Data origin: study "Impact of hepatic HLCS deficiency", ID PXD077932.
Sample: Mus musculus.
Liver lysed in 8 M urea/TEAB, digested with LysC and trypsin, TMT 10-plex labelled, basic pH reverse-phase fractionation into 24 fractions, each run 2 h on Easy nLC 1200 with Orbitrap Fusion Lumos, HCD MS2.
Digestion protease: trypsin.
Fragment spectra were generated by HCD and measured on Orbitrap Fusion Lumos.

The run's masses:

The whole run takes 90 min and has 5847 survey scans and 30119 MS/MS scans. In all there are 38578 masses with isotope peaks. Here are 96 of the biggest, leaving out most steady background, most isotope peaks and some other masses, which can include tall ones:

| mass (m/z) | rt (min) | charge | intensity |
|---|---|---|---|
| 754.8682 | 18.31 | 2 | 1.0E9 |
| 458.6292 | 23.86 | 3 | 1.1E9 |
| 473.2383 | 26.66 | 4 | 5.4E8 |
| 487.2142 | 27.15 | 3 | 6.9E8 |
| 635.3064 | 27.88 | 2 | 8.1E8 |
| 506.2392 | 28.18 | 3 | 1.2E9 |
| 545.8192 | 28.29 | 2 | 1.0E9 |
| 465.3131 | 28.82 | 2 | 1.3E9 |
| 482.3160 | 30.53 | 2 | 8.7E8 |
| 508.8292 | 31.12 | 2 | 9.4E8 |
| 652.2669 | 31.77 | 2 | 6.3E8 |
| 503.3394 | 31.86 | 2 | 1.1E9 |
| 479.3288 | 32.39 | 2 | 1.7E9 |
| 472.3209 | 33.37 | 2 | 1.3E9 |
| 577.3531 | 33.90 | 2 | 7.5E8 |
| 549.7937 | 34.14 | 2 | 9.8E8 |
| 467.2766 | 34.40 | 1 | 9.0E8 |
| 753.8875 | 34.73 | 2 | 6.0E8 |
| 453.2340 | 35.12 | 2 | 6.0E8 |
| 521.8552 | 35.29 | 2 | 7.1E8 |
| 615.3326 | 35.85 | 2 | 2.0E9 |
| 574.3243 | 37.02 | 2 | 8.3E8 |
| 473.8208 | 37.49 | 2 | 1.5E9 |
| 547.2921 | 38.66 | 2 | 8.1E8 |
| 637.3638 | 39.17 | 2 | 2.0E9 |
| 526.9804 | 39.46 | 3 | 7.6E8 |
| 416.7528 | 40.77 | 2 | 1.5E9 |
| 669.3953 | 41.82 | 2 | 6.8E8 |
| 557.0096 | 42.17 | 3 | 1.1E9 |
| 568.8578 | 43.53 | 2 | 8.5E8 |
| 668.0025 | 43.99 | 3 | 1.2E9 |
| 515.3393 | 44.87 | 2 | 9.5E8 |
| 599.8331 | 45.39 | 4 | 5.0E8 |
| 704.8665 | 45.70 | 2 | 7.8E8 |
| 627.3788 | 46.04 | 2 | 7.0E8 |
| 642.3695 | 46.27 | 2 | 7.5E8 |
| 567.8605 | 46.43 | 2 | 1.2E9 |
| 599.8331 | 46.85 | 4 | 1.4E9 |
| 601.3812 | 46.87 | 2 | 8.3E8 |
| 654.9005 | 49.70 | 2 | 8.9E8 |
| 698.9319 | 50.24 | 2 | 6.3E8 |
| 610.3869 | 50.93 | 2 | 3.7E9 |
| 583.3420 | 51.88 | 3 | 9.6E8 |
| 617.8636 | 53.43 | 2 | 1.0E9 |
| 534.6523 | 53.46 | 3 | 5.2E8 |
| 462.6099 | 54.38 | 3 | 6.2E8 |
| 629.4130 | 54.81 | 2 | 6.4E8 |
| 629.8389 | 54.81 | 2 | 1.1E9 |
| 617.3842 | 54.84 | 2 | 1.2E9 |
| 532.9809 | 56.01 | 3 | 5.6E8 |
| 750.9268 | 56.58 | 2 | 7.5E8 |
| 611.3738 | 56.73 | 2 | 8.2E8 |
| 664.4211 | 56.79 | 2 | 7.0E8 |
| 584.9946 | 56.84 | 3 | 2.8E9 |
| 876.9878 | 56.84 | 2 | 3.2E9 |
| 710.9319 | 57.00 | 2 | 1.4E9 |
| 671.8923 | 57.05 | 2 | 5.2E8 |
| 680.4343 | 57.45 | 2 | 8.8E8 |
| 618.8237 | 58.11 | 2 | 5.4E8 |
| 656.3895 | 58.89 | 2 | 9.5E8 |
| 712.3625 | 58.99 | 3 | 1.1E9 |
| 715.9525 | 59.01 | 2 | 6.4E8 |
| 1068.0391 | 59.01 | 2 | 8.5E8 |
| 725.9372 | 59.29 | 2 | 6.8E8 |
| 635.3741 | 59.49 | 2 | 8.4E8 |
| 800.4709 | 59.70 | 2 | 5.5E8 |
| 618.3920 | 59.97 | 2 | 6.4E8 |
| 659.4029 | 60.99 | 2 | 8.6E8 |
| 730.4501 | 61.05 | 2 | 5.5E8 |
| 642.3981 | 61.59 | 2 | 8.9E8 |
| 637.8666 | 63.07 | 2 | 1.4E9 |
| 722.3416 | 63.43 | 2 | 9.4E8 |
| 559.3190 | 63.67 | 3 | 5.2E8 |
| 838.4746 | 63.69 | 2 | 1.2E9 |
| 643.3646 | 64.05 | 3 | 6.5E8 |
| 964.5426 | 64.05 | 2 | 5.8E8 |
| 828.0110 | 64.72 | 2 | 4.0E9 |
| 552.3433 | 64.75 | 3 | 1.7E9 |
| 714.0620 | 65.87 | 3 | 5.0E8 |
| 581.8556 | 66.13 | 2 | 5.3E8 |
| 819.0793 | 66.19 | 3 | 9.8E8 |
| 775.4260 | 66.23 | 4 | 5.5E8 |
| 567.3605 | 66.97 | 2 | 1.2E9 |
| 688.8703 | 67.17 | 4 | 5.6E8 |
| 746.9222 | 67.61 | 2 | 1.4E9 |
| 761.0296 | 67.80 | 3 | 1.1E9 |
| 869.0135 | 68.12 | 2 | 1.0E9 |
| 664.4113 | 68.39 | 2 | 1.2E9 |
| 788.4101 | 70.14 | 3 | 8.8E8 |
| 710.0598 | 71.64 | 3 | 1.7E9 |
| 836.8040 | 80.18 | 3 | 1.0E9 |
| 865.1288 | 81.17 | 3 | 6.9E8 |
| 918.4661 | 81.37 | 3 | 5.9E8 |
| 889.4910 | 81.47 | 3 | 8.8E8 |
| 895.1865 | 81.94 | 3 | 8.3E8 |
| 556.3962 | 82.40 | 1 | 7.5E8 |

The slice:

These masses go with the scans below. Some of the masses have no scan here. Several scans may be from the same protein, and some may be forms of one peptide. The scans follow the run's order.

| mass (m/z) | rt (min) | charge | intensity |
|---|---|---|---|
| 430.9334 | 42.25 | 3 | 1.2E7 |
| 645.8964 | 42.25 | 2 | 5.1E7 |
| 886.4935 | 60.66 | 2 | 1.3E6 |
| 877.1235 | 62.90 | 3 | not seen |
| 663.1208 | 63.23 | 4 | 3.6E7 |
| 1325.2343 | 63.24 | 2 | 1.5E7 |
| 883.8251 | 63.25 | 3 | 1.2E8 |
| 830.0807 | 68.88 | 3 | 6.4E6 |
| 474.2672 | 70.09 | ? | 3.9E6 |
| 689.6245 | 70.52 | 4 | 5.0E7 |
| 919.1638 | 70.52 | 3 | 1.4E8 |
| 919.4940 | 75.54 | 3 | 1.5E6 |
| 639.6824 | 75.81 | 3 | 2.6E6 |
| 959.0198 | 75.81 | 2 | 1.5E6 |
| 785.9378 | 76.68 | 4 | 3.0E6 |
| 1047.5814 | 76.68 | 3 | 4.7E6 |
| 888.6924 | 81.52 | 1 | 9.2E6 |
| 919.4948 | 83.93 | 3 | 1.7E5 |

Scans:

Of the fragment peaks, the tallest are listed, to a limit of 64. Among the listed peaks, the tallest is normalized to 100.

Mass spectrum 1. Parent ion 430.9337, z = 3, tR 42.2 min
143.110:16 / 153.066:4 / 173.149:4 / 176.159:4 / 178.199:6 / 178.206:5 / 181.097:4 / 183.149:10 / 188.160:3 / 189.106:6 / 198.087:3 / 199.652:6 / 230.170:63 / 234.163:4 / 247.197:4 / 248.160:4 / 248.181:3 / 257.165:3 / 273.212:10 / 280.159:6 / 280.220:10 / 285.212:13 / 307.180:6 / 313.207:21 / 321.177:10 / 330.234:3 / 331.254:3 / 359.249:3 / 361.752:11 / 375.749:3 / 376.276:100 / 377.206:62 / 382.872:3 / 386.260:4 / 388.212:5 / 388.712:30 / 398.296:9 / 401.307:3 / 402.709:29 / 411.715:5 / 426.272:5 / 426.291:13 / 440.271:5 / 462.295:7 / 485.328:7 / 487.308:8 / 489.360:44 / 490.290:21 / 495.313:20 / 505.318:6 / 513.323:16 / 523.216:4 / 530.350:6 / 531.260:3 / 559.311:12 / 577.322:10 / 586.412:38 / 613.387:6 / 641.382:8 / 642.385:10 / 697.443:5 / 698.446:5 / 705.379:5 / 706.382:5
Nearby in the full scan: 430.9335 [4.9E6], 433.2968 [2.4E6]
Interpretation: [+229.1629]-M[+15.9949]LSQPLK[+229.1629]
Estimated probability: 99%
Source protein: Serine hydroxymethyltransferase, cytosolic (Shmt1, P50431)
Peak annotations:
143.110:16 [unassigned] / 153.066:4 [unassigned] / 173.149:4 [unassigned] / 176.159:4 [unassigned] / 178.199:6 [unassigned] / 178.206:5 [unassigned] / 181.097:4 [unassigned] / 183.149:10 [unassigned] / 188.160:3 [unassigned] / 189.106:6 [unassigned] / 198.087:3 [unassigned] / 199.652:6 [unassigned] / 230.170:63 [whole tag] / 234.163:4 [unassigned] / 247.197:4 [unassigned] / 248.160:4 [unassigned] / 248.181:3 [unassigned] / 257.165:3 [unassigned] / 273.212:10 [unassigned] / 280.159:6 [unassigned] / 280.220:10 [unassigned] / 285.212:13 [unassigned] / 307.180:6 [unassigned] / 313.207:21 [unassigned] / 321.177:10 [unassigned] / 330.234:3 [unassigned] / 331.254:3 [unassigned] / 359.249:3 [y1-NH3] / 361.752:11 [unassigned] / 375.749:3 [unassigned] / 376.276:100 [y1] / 377.206:62 [b1] / 382.872:3 [unassigned] / 386.260:4 [unassigned] / 388.212:5 [unassigned] / 388.712:30 [unassigned] / 398.296:9 [unassigned] / 401.307:3 [unassigned] / 402.709:29 [unassigned] / 411.715:5 [unassigned] / 426.272:5 [unassigned] / 426.291:13 [b2-CH4SO] / 440.271:5 [unassigned] / 462.295:7 [a2] / 485.328:7 [unassigned] / 487.308:8 [unassigned] / 489.360:44 [y2] / 490.290:21 [b2] / 495.313:20 [unassigned] / 505.318:6 [unassigned] / 513.323:16 [b3-CH4SO] / 523.216:4 [unassigned] / 530.350:6 [unassigned] / 531.260:3 [unassigned] / 559.311:12 [b3-H2O] / 577.322:10 [b3] / 586.412:38 [y3] / 613.387:6 [unassigned] / 641.382:8 [b4-CH4SO] / 642.385:10 [unassigned] / 697.443:5 [y4-NH3] / 698.446:5 [unassigned] / 705.379:5 [b4] / 706.382:5 [unassigned]

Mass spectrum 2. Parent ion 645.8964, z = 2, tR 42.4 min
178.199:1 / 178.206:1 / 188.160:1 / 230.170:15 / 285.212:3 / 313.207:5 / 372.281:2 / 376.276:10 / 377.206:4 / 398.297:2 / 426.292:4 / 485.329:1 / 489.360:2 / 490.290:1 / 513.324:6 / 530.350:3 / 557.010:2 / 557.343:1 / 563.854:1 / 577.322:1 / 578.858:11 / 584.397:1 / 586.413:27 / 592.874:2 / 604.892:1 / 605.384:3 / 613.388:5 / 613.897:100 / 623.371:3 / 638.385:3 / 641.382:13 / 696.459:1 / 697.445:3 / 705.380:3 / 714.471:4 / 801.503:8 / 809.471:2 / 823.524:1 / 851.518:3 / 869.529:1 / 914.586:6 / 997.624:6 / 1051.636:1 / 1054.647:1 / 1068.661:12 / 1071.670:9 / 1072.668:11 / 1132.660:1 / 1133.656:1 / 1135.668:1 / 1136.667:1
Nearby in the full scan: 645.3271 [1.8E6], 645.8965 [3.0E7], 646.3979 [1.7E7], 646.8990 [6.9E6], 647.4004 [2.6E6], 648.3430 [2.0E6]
Same neutral mass as scan 1, at another charge and at about the same time. Recurring here: scan 1's b1, b2, b3, b4, y1, y2 and y3.
Interpretation: [+229.1629]-M[+15.9949]LSQPLK[+229.1629]
Estimated probability: 99%
Source protein: Serine hydroxymethyltransferase, cytosolic (Shmt1, P50431)
Peak annotations:
178.199:1 [unassigned] / 178.206:1 [unassigned] / 188.160:1 [unassigned] / 230.170:15 [whole tag] / 285.212:3 [unassigned] / 313.207:5 [unassigned] / 372.281:2 [unassigned] / 376.276:10 [y1] / 377.206:4 [b1] / 398.297:2 [unassigned] / 426.292:4 [b2-CH4SO] / 485.329:1 [unassigned] / 489.360:2 [y2] / 490.290:1 [b2] / 513.324:6 [b3-CH4SO] / 530.350:3 [unassigned] / 557.010:2 [unassigned] / 557.343:1 [unassigned] / 563.854:1 [unassigned] / 577.322:1 [b3] / 578.858:11 [unassigned] / 584.397:1 [unassigned] / 586.413:27 [y3] / 592.874:2 [unassigned] / 604.892:1 [unassigned] / 605.384:3 [unassigned] / 613.388:5 [unassigned] / 613.897:100 [precursor-CH4SO²⁺] / 623.371:3 [unassigned] / 638.385:3 [unassigned] / 641.382:13 [b4-CH4SO] / 696.459:1 [y4-H2O] / 697.445:3 [y4-NH3] / 705.380:3 [b4] / 714.471:4 [y4] / 801.503:8 [y5] / 809.471:2 [unassigned] / 823.524:1 [unassigned] / 851.518:3 [b6-CH4SO] / 869.529:1 [unassigned] / 914.586:6 [y6] / 997.624:6 [unassigned] / 1051.636:1 [unassigned] / 1054.647:1 [unassigned] / 1068.661:12 [unassigned] / 1071.670:9 [unassigned] / 1072.668:11 [unassigned] / 1132.660:1 [unassigned] / 1133.656:1 [unassigned] / 1135.668:1 [unassigned] / 1136.667:1 [unassigned]

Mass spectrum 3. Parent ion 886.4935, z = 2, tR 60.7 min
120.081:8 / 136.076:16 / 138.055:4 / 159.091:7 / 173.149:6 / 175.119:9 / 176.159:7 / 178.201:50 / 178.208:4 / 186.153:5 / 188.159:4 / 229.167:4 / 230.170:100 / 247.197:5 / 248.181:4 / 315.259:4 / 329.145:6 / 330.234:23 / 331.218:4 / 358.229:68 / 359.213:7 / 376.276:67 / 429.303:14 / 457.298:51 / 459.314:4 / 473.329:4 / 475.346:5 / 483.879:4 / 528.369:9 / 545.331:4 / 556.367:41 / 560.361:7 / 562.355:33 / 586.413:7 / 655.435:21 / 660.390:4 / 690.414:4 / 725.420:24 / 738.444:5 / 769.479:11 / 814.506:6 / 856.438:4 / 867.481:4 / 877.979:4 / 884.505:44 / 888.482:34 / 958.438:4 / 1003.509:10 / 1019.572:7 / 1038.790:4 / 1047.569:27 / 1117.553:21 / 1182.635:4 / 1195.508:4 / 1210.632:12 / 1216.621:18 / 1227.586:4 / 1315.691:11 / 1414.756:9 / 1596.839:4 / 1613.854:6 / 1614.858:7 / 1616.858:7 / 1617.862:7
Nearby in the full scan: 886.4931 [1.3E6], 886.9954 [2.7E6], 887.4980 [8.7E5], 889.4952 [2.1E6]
Interpretation: [+229.1629]-QVVVNDYYWK[+229.1629]
Estimated probability: 99%
Source protein: Complement component C6 (C6, E9Q6D8)
Peak annotations:
120.081:8 [unassigned] / 136.076:16 [imm. Y] / 138.055:4 [unassigned] / 159.091:7 [imm. W] / 173.149:6 [unassigned] / 175.119:9 [unassigned] / 176.159:7 [unassigned] / 178.201:50 [unassigned] / 178.208:4 [unassigned] / 186.153:5 [unassigned] / 188.159:4 [unassigned] / 229.167:4 [unassigned] / 230.170:100 [whole tag] / 247.197:5 [unassigned] / 248.181:4 [unassigned] / 315.259:4 [unassigned] / 329.145:6 [internal VND] / 330.234:23 [a1] / 331.218:4 [unassigned] / 358.229:68 [b1] / 359.213:7 [unassigned] / 376.276:67 [y1] / 429.303:14 [a2] / 457.298:51 [b2] / 459.314:4 [unassigned] / 473.329:4 [unassigned] / 475.346:5 [unassigned] / 483.879:4 [unassigned] / 528.369:9 [a3] / 545.331:4 [y2-NH3] / 556.367:41 [b3] / 560.361:7 [unassigned] / 562.355:33 [y2] / 586.413:7 [unassigned] / 655.435:21 [b4] / 660.390:4 [unassigned] / 690.414:4 [unassigned] / 725.420:24 [y3] / 738.444:5 [unassigned] / 769.479:11 [b5] / 814.506:6 [unassigned] / 856.438:4 [unassigned] / 867.481:4 [b6-NH3] / 877.979:4 [precursor-NH3²⁺] / 884.505:44 [b6] / 888.482:34 [y4] / 958.438:4 [unassigned] / 1003.509:10 [y5] / 1019.572:7 [a7] / 1038.790:4 [unassigned] / 1047.569:27 [b7] / 1117.553:21 [y6] / 1182.635:4 [a8] / 1195.508:4 [unassigned] / 1210.632:12 [b8] / 1216.621:18 [y7] / 1227.586:4 [unassigned] / 1315.691:11 [y8] / 1414.756:9 [y9] / 1596.839:4 [unassigned] / 1613.854:6 [unassigned] / 1614.858:7 [unassigned] / 1616.858:7 [unassigned] / 1617.862:7 [unassigned]

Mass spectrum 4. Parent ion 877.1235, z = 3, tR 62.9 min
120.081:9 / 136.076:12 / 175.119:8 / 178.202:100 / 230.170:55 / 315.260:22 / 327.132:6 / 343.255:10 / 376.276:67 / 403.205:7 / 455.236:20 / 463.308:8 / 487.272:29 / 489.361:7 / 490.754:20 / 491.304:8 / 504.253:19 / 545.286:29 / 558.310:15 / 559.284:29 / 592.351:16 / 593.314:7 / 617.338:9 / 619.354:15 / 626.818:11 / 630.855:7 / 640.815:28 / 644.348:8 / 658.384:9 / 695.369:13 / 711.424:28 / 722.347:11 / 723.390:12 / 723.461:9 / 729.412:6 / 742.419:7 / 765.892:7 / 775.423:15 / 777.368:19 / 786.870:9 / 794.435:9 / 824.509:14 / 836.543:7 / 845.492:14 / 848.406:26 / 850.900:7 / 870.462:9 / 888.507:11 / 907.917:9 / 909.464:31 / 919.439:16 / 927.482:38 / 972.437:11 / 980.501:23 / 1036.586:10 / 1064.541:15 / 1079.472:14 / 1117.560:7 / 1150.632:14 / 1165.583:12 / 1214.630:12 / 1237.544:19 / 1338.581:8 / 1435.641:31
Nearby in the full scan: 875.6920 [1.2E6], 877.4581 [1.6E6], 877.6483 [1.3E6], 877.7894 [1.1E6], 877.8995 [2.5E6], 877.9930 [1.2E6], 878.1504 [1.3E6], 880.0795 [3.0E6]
Interpretation: [+229.1629]-IM[+15.9949]GLDLPDGGHLTHGFMTDK[+229.1629]
Estimated probability: 99%
Source protein: Serine hydroxymethyltransferase, cytosolic (Shmt1, P50431)
Peak annotations:
120.081:9 [imm. F] / 136.076:12 [unassigned] / 175.119:8 [unassigned] / 178.202:100 [unassigned] / 230.170:55 [whole tag] / 315.260:22 [a1] / 327.132:6 [internal PDGG] / 343.255:10 [b1] / 376.276:67 [y1] / 403.205:7 [unassigned] / 455.236:20 [y6-H2O²⁺] / 463.308:8 [unassigned] / 487.272:29 [unassigned] / 489.361:7 [unassigned] / 490.754:20 [unassigned] / 491.304:8 [y2] / 504.253:19 [unassigned] / 545.286:29 [unassigned] / 558.310:15 [unassigned] / 559.284:29 [unassigned] / 592.351:16 [y3] / 593.314:7 [unassigned] / 617.338:9 [unassigned] / 619.354:15 [unassigned] / 626.818:11 [unassigned] / 630.855:7 [unassigned] / 640.815:28 [unassigned] / 644.348:8 [unassigned] / 658.384:9 [unassigned] / 695.369:13 [unassigned] / 711.424:28 [b5-CH4SO] / 722.347:11 [unassigned] / 723.390:12 [y4] / 723.461:9 [unassigned] / 729.412:6 [unassigned] / 742.419:7 [unassigned] / 765.892:7 [unassigned] / 775.423:15 [b5] / 777.368:19 [unassigned] / 786.870:9 [unassigned] / 794.435:9 [unassigned] / 824.509:14 [b6-CH4SO] / 836.543:7 [unassigned] / 845.492:14 [unassigned] / 848.406:26 [unassigned] / 850.900:7 [unassigned] / 870.462:9 [y5] / 888.507:11 [b6] / 907.917:9 [unassigned] / 909.464:31 [y6-H2O] / 919.439:16 [unassigned] / 927.482:38 [y6] / 972.437:11 [unassigned] / 980.501:23 [unassigned] / 1036.586:10 [b8-CH4SO] / 1064.541:15 [y7] / 1079.472:14 [unassigned] / 1117.560:7 [unassigned] / 1150.632:14 [b10-CH4SO] / 1165.583:12 [y8] / 1214.630:12 [b10] / 1237.544:19 [unassigned] / 1338.581:8 [unassigned] / 1435.641:31 [unassigned]

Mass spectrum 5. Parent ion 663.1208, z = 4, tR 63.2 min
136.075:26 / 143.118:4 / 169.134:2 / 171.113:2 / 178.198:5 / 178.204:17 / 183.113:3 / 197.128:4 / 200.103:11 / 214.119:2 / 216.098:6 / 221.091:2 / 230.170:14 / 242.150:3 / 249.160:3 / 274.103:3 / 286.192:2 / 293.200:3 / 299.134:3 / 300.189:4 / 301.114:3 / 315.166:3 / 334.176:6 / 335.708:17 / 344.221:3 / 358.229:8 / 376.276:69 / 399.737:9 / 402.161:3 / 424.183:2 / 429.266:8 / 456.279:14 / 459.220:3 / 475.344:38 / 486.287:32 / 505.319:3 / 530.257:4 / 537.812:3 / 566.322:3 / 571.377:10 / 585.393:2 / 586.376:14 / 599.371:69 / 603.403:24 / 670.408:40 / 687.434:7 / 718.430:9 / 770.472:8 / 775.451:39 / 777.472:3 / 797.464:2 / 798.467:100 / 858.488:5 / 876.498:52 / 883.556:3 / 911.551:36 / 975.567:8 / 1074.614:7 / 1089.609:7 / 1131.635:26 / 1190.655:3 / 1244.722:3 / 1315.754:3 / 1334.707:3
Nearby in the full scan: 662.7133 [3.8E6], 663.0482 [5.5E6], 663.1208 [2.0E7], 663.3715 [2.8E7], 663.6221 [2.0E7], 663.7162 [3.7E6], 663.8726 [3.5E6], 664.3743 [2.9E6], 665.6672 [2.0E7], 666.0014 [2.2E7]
Interpretation: [+229.1629]-QAGIAQLYGIAGSTNVTGDQVK[+229.1629]
Estimated probability: 99%
Source protein: Fructose-1,6-bisphosphatase 1 (Fbp1, Q9QXD6)
Peak annotations:
136.075:26 [imm. Y] / 143.118:4 [internal GI-CO] / 169.134:2 [unassigned] / 171.113:2 [internal GI] / 178.198:5 [unassigned] / 178.204:17 [unassigned] / 183.113:3 [unassigned] / 197.128:4 [unassigned] / 200.103:11 [internal AQ] / 214.119:2 [internal NV] / 216.098:6 [internal TN] / 221.091:2 [internal YG] / 230.170:14 [whole tag] / 242.150:3 [internal QL] / 249.160:3 [unassigned] / 274.103:3 [internal TGD] / 286.192:2 [unassigned] / 293.200:3 [unassigned] / 299.134:3 [unassigned] / 300.189:4 [unassigned] / 301.114:3 [internal GDQ] / 315.166:3 [internal TNV] / 334.176:6 [internal LYG] / 335.708:17 [unassigned] / 344.221:3 [unassigned] / 358.229:8 [b1] / 376.276:69 [y1] / 399.737:9 [unassigned] / 402.161:3 [internal TGDQ] / 424.183:2 [unassigned] / 429.266:8 [b2] / 456.279:14 [unassigned] / 459.220:3 [unassigned] / 475.344:38 [y2] / 486.287:32 [b3] / 505.319:3 [unassigned] / 530.257:4 [unassigned] / 537.812:3 [unassigned] / 566.322:3 [unassigned] / 571.377:10 [a4] / 585.393:2 [y3-H2O] / 586.376:14 [y3-NH3] / 599.371:69 [b4] / 603.403:24 [y3] / 670.408:40 [b5] / 687.434:7 [unassigned] / 718.430:9 [y4] / 770.472:8 [a6] / 775.451:39 [y5] / 777.472:3 [unassigned] / 797.464:2 [unassigned] / 798.467:100 [b6] / 858.488:5 [y6-H2O] / 876.498:52 [y6] / 883.556:3 [a7] / 911.551:36 [b7] / 975.567:8 [y7] / 1074.614:7 [b8] / 1089.609:7 [y8] / 1131.635:26 [b9] / 1190.655:3 [y9] / 1244.722:3 [b10] / 1315.754:3 [b11] / 1334.707:3 [y11]

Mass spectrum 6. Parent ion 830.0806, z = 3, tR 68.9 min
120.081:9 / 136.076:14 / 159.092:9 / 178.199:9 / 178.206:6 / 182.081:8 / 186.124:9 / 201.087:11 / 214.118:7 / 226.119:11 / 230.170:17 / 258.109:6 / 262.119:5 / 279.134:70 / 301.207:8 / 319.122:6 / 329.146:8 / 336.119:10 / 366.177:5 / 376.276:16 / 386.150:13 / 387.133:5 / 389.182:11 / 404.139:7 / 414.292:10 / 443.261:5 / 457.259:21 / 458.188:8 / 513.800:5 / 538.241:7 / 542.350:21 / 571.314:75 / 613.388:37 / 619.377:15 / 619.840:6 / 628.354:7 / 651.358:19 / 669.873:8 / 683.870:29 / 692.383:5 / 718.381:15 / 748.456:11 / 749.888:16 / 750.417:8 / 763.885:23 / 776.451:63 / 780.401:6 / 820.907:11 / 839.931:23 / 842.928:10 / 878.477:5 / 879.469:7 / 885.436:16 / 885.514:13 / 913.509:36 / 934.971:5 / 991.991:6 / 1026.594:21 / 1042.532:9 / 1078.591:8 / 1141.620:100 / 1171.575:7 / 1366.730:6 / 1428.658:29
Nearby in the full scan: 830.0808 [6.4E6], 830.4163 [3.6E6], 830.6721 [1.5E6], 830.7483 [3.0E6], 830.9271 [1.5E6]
Interpretation: [+229.1629]-ALQAYHLDPQC[+57.0215]WGVNVQPY
Estimated probability: 99%
Source protein: Serine hydroxymethyltransferase, cytosolic (Shmt1, P50431)
Peak annotations:
120.081:9 [unassigned] / 136.076:14 [imm. Y] / 159.092:9 [imm. W] / 178.199:9 [unassigned] / 178.206:6 [unassigned] / 182.081:8 [y1] / 186.124:9 [internal VN-CO] / 201.087:11 [unassigned] / 214.118:7 [internal VN] / 226.119:11 [internal PQ] / 230.170:17 [whole tag] / 258.109:6 [unassigned] / 262.119:5 [unassigned] / 279.134:70 [y2] / 301.207:8 [b1] / 319.122:6 [unassigned] / 329.146:8 [unassigned] / 336.119:10 [unassigned] / 366.177:5 [internal HLD] / 376.276:16 [unassigned] / 386.150:13 [internal PQC[+57.0215]] / 387.133:5 [unassigned] / 389.182:11 [y3-H2O] / 404.139:7 [internal C[+57.0215]WG] / 414.292:10 [b2] / 443.261:5 [unassigned] / 457.259:21 [b6²⁺] / 458.188:8 [unassigned] / 513.800:5 [b7²⁺] / 538.241:7 [unassigned] / 542.350:21 [b3] / 571.314:75 [b8²⁺] / 613.388:37 [b4] / 619.377:15 [unassigned] / 619.840:6 [b9²⁺] / 628.354:7 [unassigned] / 651.358:19 [unassigned] / 669.873:8 [unassigned] / 683.870:29 [b10²⁺] / 692.383:5 [unassigned] / 718.381:15 [unassigned] / 748.456:11 [a5] / 749.888:16 [unassigned] / 750.417:8 [unassigned] / 763.885:23 [b11²⁺] / 776.451:63 [b5] / 780.401:6 [unassigned] / 820.907:11 [unassigned] / 839.931:23 [unassigned] / 842.928:10 [unassigned] / 878.477:5 [unassigned] / 879.469:7 [unassigned] / 885.436:16 [b13²⁺] / 885.514:13 [a6] / 913.509:36 [b6] / 934.971:5 [b14²⁺] / 991.991:6 [b15²⁺] / 1026.594:21 [b7] / 1042.532:9 [unassigned] / 1078.591:8 [unassigned] / 1141.620:100 [b8] / 1171.575:7 [unassigned] / 1366.730:6 [b10] / 1428.658:29 [unassigned]

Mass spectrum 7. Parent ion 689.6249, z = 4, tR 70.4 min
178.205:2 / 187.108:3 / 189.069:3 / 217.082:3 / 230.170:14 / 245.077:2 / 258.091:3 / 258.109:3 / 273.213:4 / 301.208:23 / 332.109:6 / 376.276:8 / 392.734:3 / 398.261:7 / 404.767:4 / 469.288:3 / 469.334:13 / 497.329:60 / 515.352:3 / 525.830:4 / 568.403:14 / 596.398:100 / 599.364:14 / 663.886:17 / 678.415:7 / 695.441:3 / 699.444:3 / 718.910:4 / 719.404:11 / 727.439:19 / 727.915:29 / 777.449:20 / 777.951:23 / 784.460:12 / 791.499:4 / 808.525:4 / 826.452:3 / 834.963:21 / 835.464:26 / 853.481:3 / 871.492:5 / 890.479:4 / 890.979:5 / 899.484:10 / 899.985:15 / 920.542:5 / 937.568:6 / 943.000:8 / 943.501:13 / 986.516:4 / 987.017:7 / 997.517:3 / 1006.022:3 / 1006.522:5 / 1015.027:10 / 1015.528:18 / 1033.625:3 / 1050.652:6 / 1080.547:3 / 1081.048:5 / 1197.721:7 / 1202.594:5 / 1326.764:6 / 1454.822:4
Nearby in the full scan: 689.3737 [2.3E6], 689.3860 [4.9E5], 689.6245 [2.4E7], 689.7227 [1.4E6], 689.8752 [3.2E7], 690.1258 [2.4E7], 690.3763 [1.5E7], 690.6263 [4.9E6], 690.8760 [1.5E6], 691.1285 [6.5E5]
Interpretation: [+229.1629]-APVVMGSSEDVQEFLEIYRK[+229.1629]
Estimated probability: 99%
Source protein: Fructose-1,6-bisphosphatase 1 (Fbp1, Q9QXD6)
Peak annotations:
178.205:2 [unassigned] / 187.108:3 [unassigned] / 189.069:3 [internal MG] / 217.082:3 [internal SE] / 230.170:14 [whole tag] / 245.077:2 [internal ED] / 258.091:3 [unassigned] / 258.109:3 [internal QE] / 273.213:4 [a1] / 301.208:23 [b1] / 332.109:6 [internal SED] / 376.276:8 [y1] / 392.734:3 [unassigned] / 398.261:7 [b2] / 404.767:4 [y4²⁺] / 469.288:3 [y5²⁺] / 469.334:13 [a3] / 497.329:60 [b3] / 515.352:3 [y2-NH3] / 525.830:4 [y6²⁺] / 568.403:14 [a4] / 596.398:100 [b4] / 599.364:14 [y7²⁺] / 663.886:17 [y8²⁺] / 678.415:7 [y3-NH3] / 695.441:3 [y3] / 699.444:3 [a5] / 718.910:4 [y9-H2O²⁺] / 719.404:11 [y9-NH3²⁺] / 727.439:19 [b5] / 727.915:29 [y9²⁺] / 777.449:20 [y10²⁺] / 777.951:23 [y10²⁺ M+1] / 784.460:12 [b6] / 791.499:4 [y4-NH3] / 808.525:4 [y4] / 826.452:3 [y11-NH3²⁺] / 834.963:21 [y11²⁺] / 835.464:26 [y11²⁺ M+1] / 853.481:3 [b7-H2O] / 871.492:5 [b7] / 890.479:4 [y12-H2O²⁺] / 890.979:5 [y12-NH3²⁺] / 899.484:10 [y12²⁺] / 899.985:15 [y12²⁺ M+1] / 920.542:5 [y5-NH3] / 937.568:6 [y5] / 943.000:8 [y13²⁺] / 943.501:13 [y13²⁺ M+1] / 986.516:4 [y14²⁺] / 987.017:7 [y14²⁺ M+1] / 997.517:3 [unassigned] / 1006.022:3 [y15-H2O²⁺] / 1006.522:5 [y15-NH3²⁺] / 1015.027:10 [y15²⁺] / 1015.528:18 [y15²⁺ M+1] / 1033.625:3 [y6-NH3] / 1050.652:6 [y6] / 1080.547:3 [y16²⁺] / 1081.048:5 [y16²⁺ M+1] / 1197.721:7 [y7] / 1202.594:5 [b10] / 1326.764:6 [y8] / 1454.822:4 [y9]

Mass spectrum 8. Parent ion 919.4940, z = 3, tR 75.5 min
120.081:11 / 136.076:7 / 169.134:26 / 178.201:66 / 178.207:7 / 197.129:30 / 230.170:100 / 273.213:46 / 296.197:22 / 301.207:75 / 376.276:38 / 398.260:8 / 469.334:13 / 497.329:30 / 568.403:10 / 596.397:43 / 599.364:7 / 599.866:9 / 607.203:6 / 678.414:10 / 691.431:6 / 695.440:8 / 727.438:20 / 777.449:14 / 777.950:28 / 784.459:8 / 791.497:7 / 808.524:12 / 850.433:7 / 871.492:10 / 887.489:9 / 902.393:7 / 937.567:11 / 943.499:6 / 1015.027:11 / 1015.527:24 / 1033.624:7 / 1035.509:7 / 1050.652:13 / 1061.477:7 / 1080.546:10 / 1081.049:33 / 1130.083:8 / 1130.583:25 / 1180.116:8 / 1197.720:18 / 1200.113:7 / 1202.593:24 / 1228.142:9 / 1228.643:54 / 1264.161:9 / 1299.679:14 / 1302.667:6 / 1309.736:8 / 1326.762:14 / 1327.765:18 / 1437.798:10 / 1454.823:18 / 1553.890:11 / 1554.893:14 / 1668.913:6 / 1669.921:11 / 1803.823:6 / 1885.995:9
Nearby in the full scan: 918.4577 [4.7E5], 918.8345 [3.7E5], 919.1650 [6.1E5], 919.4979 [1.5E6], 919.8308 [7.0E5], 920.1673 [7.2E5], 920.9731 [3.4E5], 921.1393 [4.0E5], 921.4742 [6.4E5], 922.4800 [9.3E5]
Interpretation: [+229.1629]-APVVMGSSEDVQEFLEIYRK[+229.1629] via the M+1 peak
Estimated probability: 90%
Source protein: Fructose-1,6-bisphosphatase 1 (Fbp1, Q9QXD6)
Peak annotations:
120.081:11 [imm. F] / 136.076:7 [imm. Y] / 169.134:26 [internal PV-CO] / 178.201:66 [unassigned] / 178.207:7 [unassigned] / 197.129:30 [internal PV] / 230.170:100 [whole tag] / 273.213:46 [a1] / 296.197:22 [internal PVV] / 301.207:75 [b1] / 376.276:38 [y1] / 398.260:8 [b2] / 469.334:13 [a3] / 497.329:30 [b3] / 568.403:10 [a4] / 596.397:43 [b4] / 599.364:7 [y7²⁺] / 599.866:9 [y7²⁺ M+1] / 607.203:6 [unassigned] / 678.414:10 [y3-NH3] / 691.431:6 [unassigned] / 695.440:8 [y3] / 727.438:20 [b5] / 777.449:14 [y10²⁺] / 777.950:28 [y10²⁺ M+1] / 784.459:8 [b6] / 791.497:7 [y4-NH3] / 808.524:12 [y4] / 850.433:7 [unassigned] / 871.492:10 [b7] / 887.489:9 [unassigned] / 902.393:7 [unassigned] / 937.567:11 [y5] / 943.499:6 [unassigned] / 1015.027:11 [y15²⁺] / 1015.527:24 [y15²⁺ M+1] / 1033.624:7 [y6-NH3] / 1035.509:7 [unassigned] / 1050.652:13 [y6] / 1061.477:7 [unassigned] / 1080.546:10 [y16²⁺] / 1081.049:33 [y16²⁺ M+1] / 1130.083:8 [y17²⁺] / 1130.583:25 [y17²⁺ M+1] / 1180.116:8 [unassigned] / 1197.720:18 [y7] / 1200.113:7 [unassigned] / 1202.593:24 [b10] / 1228.142:9 [y19²⁺] / 1228.643:54 [y19²⁺ M+1] / 1264.161:9 [unassigned] / 1299.679:14 [unassigned] / 1302.667:6 [unassigned] / 1309.736:8 [y8-NH3] / 1326.762:14 [y8] / 1327.765:18 [y8 M+1] / 1437.798:10 [y9-NH3] / 1454.823:18 [y9] / 1553.890:11 [y10] / 1554.893:14 [y10 M+1] / 1668.913:6 [y11] / 1669.921:11 [y11 M+1] / 1803.823:6 [unassigned] / 1885.995:9 [unassigned]

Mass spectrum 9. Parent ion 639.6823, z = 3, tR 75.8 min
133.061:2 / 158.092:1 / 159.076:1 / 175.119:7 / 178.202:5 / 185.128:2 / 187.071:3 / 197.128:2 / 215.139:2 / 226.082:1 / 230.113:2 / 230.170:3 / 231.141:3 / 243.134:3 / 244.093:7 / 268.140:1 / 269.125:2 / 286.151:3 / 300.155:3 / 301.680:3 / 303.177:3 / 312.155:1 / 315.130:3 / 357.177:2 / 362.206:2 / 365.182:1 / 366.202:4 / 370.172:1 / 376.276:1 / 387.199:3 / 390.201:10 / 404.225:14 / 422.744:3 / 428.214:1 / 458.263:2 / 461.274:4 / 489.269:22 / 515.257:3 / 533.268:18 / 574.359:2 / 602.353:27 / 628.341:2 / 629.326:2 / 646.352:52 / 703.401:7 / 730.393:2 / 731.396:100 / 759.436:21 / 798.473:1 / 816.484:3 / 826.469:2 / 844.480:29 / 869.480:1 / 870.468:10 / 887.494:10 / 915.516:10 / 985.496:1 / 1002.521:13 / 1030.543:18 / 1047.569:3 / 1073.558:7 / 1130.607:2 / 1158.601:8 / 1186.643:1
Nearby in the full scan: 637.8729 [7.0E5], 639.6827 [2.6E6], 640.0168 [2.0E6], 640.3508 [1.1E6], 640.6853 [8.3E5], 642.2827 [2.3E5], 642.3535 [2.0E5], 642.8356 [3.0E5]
Interpretation: [+229.1629]-C[+57.0215]VLELADQILETQR
Estimated probability: 99%
Source protein: Intercellular adhesion molecule 1 (Icam1, P13597)
Peak annotations:
133.061:2 [unassigned] / 158.092:1 [y1-NH3] / 159.076:1 [internal AD-CO] / 175.119:7 [y1] / 178.202:5 [unassigned] / 185.128:2 [internal LA] / 187.071:3 [internal AD] / 197.128:2 [unassigned] / 215.139:2 [internal LE-CO] / 226.082:1 [unassigned] / 230.113:2 [internal TQ] / 230.170:3 [whole tag] / 231.141:3 [unassigned] / 243.134:3 [internal LE] / 244.093:7 [internal DQ] / 268.140:1 [unassigned] / 269.125:2 [unassigned] / 286.151:3 [y2-NH3] / 300.155:3 [internal LAD] / 301.680:3 [unassigned] / 303.177:3 [y2] / 312.155:1 [unassigned] / 315.130:3 [internal ADQ] / 357.177:2 [internal DQI] / 362.206:2 [a1] / 365.182:1 [unassigned] / 366.202:4 [unassigned] / 370.172:1 [unassigned] / 376.276:1 [unassigned] / 387.199:3 [y3-NH3] / 390.201:10 [b1] / 404.225:14 [y3] / 422.744:3 [unassigned] / 428.214:1 [internal LADQ] / 458.263:2 [unassigned] / 461.274:4 [a2] / 489.269:22 [b2] / 515.257:3 [y4-H2O] / 533.268:18 [y4] / 574.359:2 [a3] / 602.353:27 [b3] / 628.341:2 [y5-H2O] / 629.326:2 [y5-NH3] / 646.352:52 [y5] / 703.401:7 [a4] / 730.393:2 [unassigned] / 731.396:100 [b4] / 759.436:21 [y6] / 798.473:1 [unassigned] / 816.484:3 [a5] / 826.469:2 [b5-H2O] / 844.480:29 [b5] / 869.480:1 [y7-H2O] / 870.468:10 [y7-NH3] / 887.494:10 [y7] / 915.516:10 [b6] / 985.496:1 [y8-NH3] / 1002.521:13 [y8] / 1030.543:18 [b7] / 1047.569:3 [unassigned] / 1073.558:7 [y9] / 1130.607:2 [a8] / 1158.601:8 [b8] / 1186.643:1 [y10]

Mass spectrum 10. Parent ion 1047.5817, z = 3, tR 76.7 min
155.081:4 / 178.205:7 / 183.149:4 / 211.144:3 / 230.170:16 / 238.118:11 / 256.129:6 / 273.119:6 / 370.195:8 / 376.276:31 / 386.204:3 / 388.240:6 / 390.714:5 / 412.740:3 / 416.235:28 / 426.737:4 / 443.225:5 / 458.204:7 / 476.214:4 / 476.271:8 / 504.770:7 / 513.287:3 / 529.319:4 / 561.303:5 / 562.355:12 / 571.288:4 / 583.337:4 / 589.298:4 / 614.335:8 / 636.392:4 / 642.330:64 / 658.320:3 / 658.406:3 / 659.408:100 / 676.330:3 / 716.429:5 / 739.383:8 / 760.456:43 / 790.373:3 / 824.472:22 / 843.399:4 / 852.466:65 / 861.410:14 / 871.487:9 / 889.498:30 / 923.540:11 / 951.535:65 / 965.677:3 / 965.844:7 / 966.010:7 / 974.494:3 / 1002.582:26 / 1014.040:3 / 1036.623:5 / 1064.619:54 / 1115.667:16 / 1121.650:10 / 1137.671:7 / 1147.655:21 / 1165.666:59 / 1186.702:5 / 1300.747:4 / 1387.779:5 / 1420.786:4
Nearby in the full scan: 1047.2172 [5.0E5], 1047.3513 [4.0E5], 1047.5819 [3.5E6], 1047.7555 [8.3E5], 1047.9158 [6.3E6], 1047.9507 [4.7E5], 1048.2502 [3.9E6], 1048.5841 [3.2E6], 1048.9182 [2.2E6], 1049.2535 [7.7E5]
Interpretation: [+229.1629]-GEPEPIVLTPGTYGLSNALLETPWK[+229.1629]
Estimated probability: 99%
Source protein: Transport and Golgi organization 2 homolog (Tango2, P54797)
Peak annotations:
155.081:4 [internal PG] / 178.205:7 [unassigned] / 183.149:4 [internal PI-CO] / 211.144:3 [internal PI] / 230.170:16 [whole tag] / 238.118:11 [internal TPG-H2O] / 256.129:6 [internal TPG] / 273.119:6 [internal SNA] / 370.195:8 [unassigned] / 376.276:31 [y1] / 386.204:3 [internal LSNA] / 388.240:6 [a2] / 390.714:5 [unassigned] / 412.740:3 [unassigned] / 416.235:28 [b2] / 426.737:4 [unassigned] / 443.225:5 [unassigned] / 458.204:7 [unassigned] / 476.214:4 [internal PGTYG] / 476.271:8 [unassigned] / 504.770:7 [unassigned] / 513.287:3 [b3] / 529.319:4 [unassigned] / 561.303:5 [unassigned] / 562.355:12 [y2] / 571.288:4 [unassigned] / 583.337:4 [unassigned] / 589.298:4 [internal PGTYGL] / 614.335:8 [a4] / 636.392:4 [unassigned] / 642.330:64 [b4] / 658.320:3 [unassigned] / 658.406:3 [unassigned] / 659.408:100 [y3] / 676.330:3 [unassigned] / 716.429:5 [unassigned] / 739.383:8 [b5] / 760.456:43 [y4] / 790.373:3 [unassigned] / 824.472:22 [a6] / 843.399:4 [unassigned] / 852.466:65 [b6] / 861.410:14 [unassigned] / 871.487:9 [y5-H2O] / 889.498:30 [y5] / 923.540:11 [a7] / 951.535:65 [b7] / 965.677:3 [unassigned] / 965.844:7 [unassigned] / 966.010:7 [unassigned] / 974.494:3 [unassigned] / 1002.582:26 [y6] / 1014.040:3 [unassigned] / 1036.623:5 [a8] / 1064.619:54 [b8] / 1115.667:16 [y7] / 1121.650:10 [unassigned] / 1137.671:7 [a9] / 1147.655:21 [b9-H2O] / 1165.666:59 [b9] / 1186.702:5 [y8] / 1300.747:4 [y9] / 1387.779:5 [y10] / 1420.786:4 [b12]

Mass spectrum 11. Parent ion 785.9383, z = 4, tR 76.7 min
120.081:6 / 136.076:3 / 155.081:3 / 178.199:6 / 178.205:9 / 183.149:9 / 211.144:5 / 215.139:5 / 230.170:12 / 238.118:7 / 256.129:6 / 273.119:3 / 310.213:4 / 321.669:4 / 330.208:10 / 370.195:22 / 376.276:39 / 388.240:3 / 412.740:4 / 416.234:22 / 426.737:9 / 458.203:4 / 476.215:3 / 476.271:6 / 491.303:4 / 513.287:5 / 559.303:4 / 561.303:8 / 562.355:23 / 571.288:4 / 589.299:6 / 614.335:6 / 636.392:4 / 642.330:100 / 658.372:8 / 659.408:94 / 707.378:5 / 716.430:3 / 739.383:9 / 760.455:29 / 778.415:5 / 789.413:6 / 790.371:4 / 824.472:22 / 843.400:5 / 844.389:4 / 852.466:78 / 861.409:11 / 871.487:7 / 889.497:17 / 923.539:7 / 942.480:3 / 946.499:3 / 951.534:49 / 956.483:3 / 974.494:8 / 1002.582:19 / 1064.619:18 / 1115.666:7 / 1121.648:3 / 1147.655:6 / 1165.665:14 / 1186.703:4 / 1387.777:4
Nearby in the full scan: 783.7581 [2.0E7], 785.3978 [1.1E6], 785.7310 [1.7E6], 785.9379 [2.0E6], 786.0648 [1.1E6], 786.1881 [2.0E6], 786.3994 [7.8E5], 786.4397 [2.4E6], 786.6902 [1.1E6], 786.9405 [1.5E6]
The same neutral mass as scan 10, in a different charge state and at about the same time. Recurring here: scan 10's y2, y3, y4, y5, y6, y7, y8 and y10.
Interpretation: [+229.1629]-GEPEPIVLTPGTYGLSNALLETPWK[+229.1629]
Estimated probability: 99%
Source protein: Transport and Golgi organization 2 homolog (Tango2, P54797)
Peak annotations:
120.081:6 [unassigned] / 136.076:3 [imm. Y] / 155.081:3 [internal PG] / 178.199:6 [unassigned] / 178.205:9 [unassigned] / 183.149:9 [internal PI-CO] / 211.144:5 [internal PI] / 215.139:5 [internal LT] / 230.170:12 [whole tag] / 238.118:7 [internal TPG-H2O] / 256.129:6 [internal TPG] / 273.119:3 [internal SNA] / 310.213:4 [internal PIV] / 321.669:4 [unassigned] / 330.208:10 [y3²⁺] / 370.195:22 [unassigned] / 376.276:39 [y1] / 388.240:3 [a2] / 412.740:4 [unassigned] / 416.234:22 [b2] / 426.737:9 [unassigned] / 458.203:4 [unassigned] / 476.215:3 [internal PGTYG] / 476.271:6 [unassigned] / 491.303:4 [unassigned] / 513.287:5 [b3] / 559.303:4 [unassigned] / 561.303:8 [unassigned] / 562.355:23 [y2] / 571.288:4 [unassigned] / 589.299:6 [internal PGTYGL] / 614.335:6 [a4] / 636.392:4 [unassigned] / 642.330:100 [b4] / 658.372:8 [unassigned] / 659.408:94 [y3] / 707.378:5 [unassigned] / 716.430:3 [unassigned] / 739.383:9 [b5] / 760.455:29 [y4] / 778.415:5 [unassigned] / 789.413:6 [unassigned] / 790.371:4 [unassigned] / 824.472:22 [a6] / 843.400:5 [unassigned] / 844.389:4 [unassigned] / 852.466:78 [b6] / 861.409:11 [unassigned] / 871.487:7 [y5-H2O] / 889.497:17 [y5] / 923.539:7 [a7] / 942.480:3 [unassigned] / 946.499:3 [unassigned] / 951.534:49 [b7] / 956.483:3 [unassigned] / 974.494:8 [unassigned] / 1002.582:19 [y6] / 1064.619:18 [b8] / 1115.666:7 [y7] / 1121.648:3 [unassigned] / 1147.655:6 [b9-H2O] / 1165.665:14 [b9] / 1186.703:4 [y8] / 1387.777:4 [y10]
Likely interfering peptide: [+229.1629]-AGSNVMQTFTFYASEDK[+229.1629] (3+), giving 491.303 y2 | 559.303 b4 | 658.372 b5 | 707.378 y4 | 778.415 y5 | 789.413 b6

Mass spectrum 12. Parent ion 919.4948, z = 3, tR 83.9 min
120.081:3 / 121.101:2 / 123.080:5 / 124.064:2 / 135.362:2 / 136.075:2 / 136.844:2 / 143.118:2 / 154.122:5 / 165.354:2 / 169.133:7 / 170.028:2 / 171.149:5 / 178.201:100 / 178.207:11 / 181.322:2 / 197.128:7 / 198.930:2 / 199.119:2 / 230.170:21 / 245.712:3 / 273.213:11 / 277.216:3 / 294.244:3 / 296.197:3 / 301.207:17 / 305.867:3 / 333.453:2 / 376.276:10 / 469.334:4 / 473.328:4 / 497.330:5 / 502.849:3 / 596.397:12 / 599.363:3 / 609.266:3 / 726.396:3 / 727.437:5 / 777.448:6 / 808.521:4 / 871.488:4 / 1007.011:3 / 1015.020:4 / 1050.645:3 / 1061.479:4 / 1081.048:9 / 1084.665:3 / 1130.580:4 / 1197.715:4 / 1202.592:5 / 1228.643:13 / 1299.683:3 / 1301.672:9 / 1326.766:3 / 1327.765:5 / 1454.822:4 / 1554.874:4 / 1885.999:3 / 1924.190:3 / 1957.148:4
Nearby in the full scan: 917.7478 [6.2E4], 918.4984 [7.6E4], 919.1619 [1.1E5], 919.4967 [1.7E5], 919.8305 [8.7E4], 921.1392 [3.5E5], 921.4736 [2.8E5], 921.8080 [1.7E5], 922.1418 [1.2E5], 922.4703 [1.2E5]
Interpretation: [+229.1629]-APVVMGSSEDVQEFLEIYRK[+229.1629] via the M+1 peak
Estimated probability: 90%
Source protein: Fructose-1,6-bisphosphatase 1 (Fbp1, Q9QXD6)
Peak annotations:
120.081:3 [imm. F] / 121.101:2 [unassigned] / 123.080:5 [unassigned] / 124.064:2 [unassigned] / 135.362:2 [unassigned] / 136.075:2 [imm. Y] / 136.844:2 [unassigned] / 143.118:2 [unassigned] / 154.122:5 [unassigned] / 165.354:2 [unassigned] / 169.133:7 [unassigned] / 170.028:2 [unassigned] / 171.149:5 [unassigned] / 178.201:100 [unassigned] / 178.207:11 [unassigned] / 181.322:2 [unassigned] / 197.128:7 [unassigned] / 198.930:2 [unassigned] / 199.119:2 [unassigned] / 230.170:21 [whole tag] / 245.712:3 [unassigned] / 273.213:11 [a1] / 277.216:3 [unassigned] / 294.244:3 [unassigned] / 296.197:3 [internal PVV] / 301.207:17 [b1] / 305.867:3 [unassigned] / 333.453:2 [unassigned] / 376.276:10 [y1] / 469.334:4 [a3] / 473.328:4 [unassigned] / 497.330:5 [b3] / 502.849:3 [unassigned] / 596.397:12 [b4] / 599.363:3 [y7²⁺] / 609.266:3 [unassigned] / 726.396:3 [unassigned] / 727.437:5 [b5] / 777.448:6 [y10²⁺] / 808.521:4 [y4] / 871.488:4 [b7] / 1007.011:3 [unassigned] / 1015.020:4 [y15²⁺] / 1050.645:3 [y6] / 1061.479:4 [unassigned] / 1081.048:9 [unassigned] / 1084.665:3 [unassigned] / 1130.580:4 [unassigned] / 1197.715:4 [y7] / 1202.592:5 [b10] / 1228.643:13 [unassigned] / 1299.683:3 [unassigned] / 1301.672:9 [b11] / 1326.766:3 [y8] / 1327.765:5 [y8 M+1] / 1454.822:4 [y9] / 1554.874:4 [unassigned] / 1885.999:3 [unassigned] / 1924.190:3 [unassigned] / 1957.148:4 [unassigned]

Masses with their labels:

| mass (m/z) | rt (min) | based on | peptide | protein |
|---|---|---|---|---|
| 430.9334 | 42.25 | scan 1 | [+229.1629]-M[+15.9949]LSQPLK[+229.1629] | Shmt1 |
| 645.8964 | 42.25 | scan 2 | [+229.1629]-M[+15.9949]LSQPLK[+229.1629] | Shmt1 |
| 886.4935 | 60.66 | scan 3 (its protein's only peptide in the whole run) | [+229.1629]-QVVVNDYYWK[+229.1629] | C6 (rests on one peptide) |
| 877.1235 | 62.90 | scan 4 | [+229.1629]-IM[+15.9949]GLDLPDGGHLTHGFMTDK[+229.1629] | Shmt1 |
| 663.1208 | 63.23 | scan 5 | [+229.1629]-QAGIAQLYGIAGSTNVTGDQVK[+229.1629] | Fbp1 |
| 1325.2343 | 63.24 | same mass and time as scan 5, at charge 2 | [+229.1629]-QAGIAQLYGIAGSTNVTGDQVK[+229.1629] | Fbp1 |
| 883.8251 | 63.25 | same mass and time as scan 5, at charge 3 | [+229.1629]-QAGIAQLYGIAGSTNVTGDQVK[+229.1629] | Fbp1 |
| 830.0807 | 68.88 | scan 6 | [+229.1629]-ALQAYHLDPQC[+57.0215]WGVNVQPY | Shmt1 |
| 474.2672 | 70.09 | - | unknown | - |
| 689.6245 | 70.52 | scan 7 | [+229.1629]-APVVMGSSEDVQEFLEIYRK[+229.1629] | Fbp1 |
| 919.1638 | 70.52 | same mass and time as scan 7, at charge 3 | [+229.1629]-APVVMGSSEDVQEFLEIYRK[+229.1629] | Fbp1 |
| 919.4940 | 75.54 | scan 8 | [+229.1629]-APVVMGSSEDVQEFLEIYRK[+229.1629] via the M+1 peak | Fbp1 |
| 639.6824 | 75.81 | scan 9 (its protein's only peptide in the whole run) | [+229.1629]-C[+57.0215]VLELADQILETQR | Icam1 (rests on one peptide) |
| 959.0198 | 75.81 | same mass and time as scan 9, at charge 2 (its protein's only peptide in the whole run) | [+229.1629]-C[+57.0215]VLELADQILETQR | Icam1 (rests on one peptide) |
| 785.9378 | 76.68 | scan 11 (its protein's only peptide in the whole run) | [+229.1629]-GEPEPIVLTPGTYGLSNALLETPWK[+229.1629] | Tango2 (rests on one peptide) |
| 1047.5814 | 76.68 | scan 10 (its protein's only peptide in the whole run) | [+229.1629]-GEPEPIVLTPGTYGLSNALLETPWK[+229.1629] | Tango2 (rests on one peptide) |
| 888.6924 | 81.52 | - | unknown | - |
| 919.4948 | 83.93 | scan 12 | [+229.1629]-APVVMGSSEDVQEFLEIYRK[+229.1629] via the M+1 peak | Fbp1 |

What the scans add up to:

- Scans 1, 2, 4 and 6: 3 peptides of Serine hydroxymethyltransferase, cytosolic (Shmt1, P50431). These scans cover residues 15-21, 94-112 and 132-151 of its 478 residues.
- Scans 5, 7, 8 and 12: 2 peptides of Fructose-1,6-bisphosphatase 1 (Fbp1, Q9QXD6). These scans cover residues 51-72 and 315-334 of its 338 residues.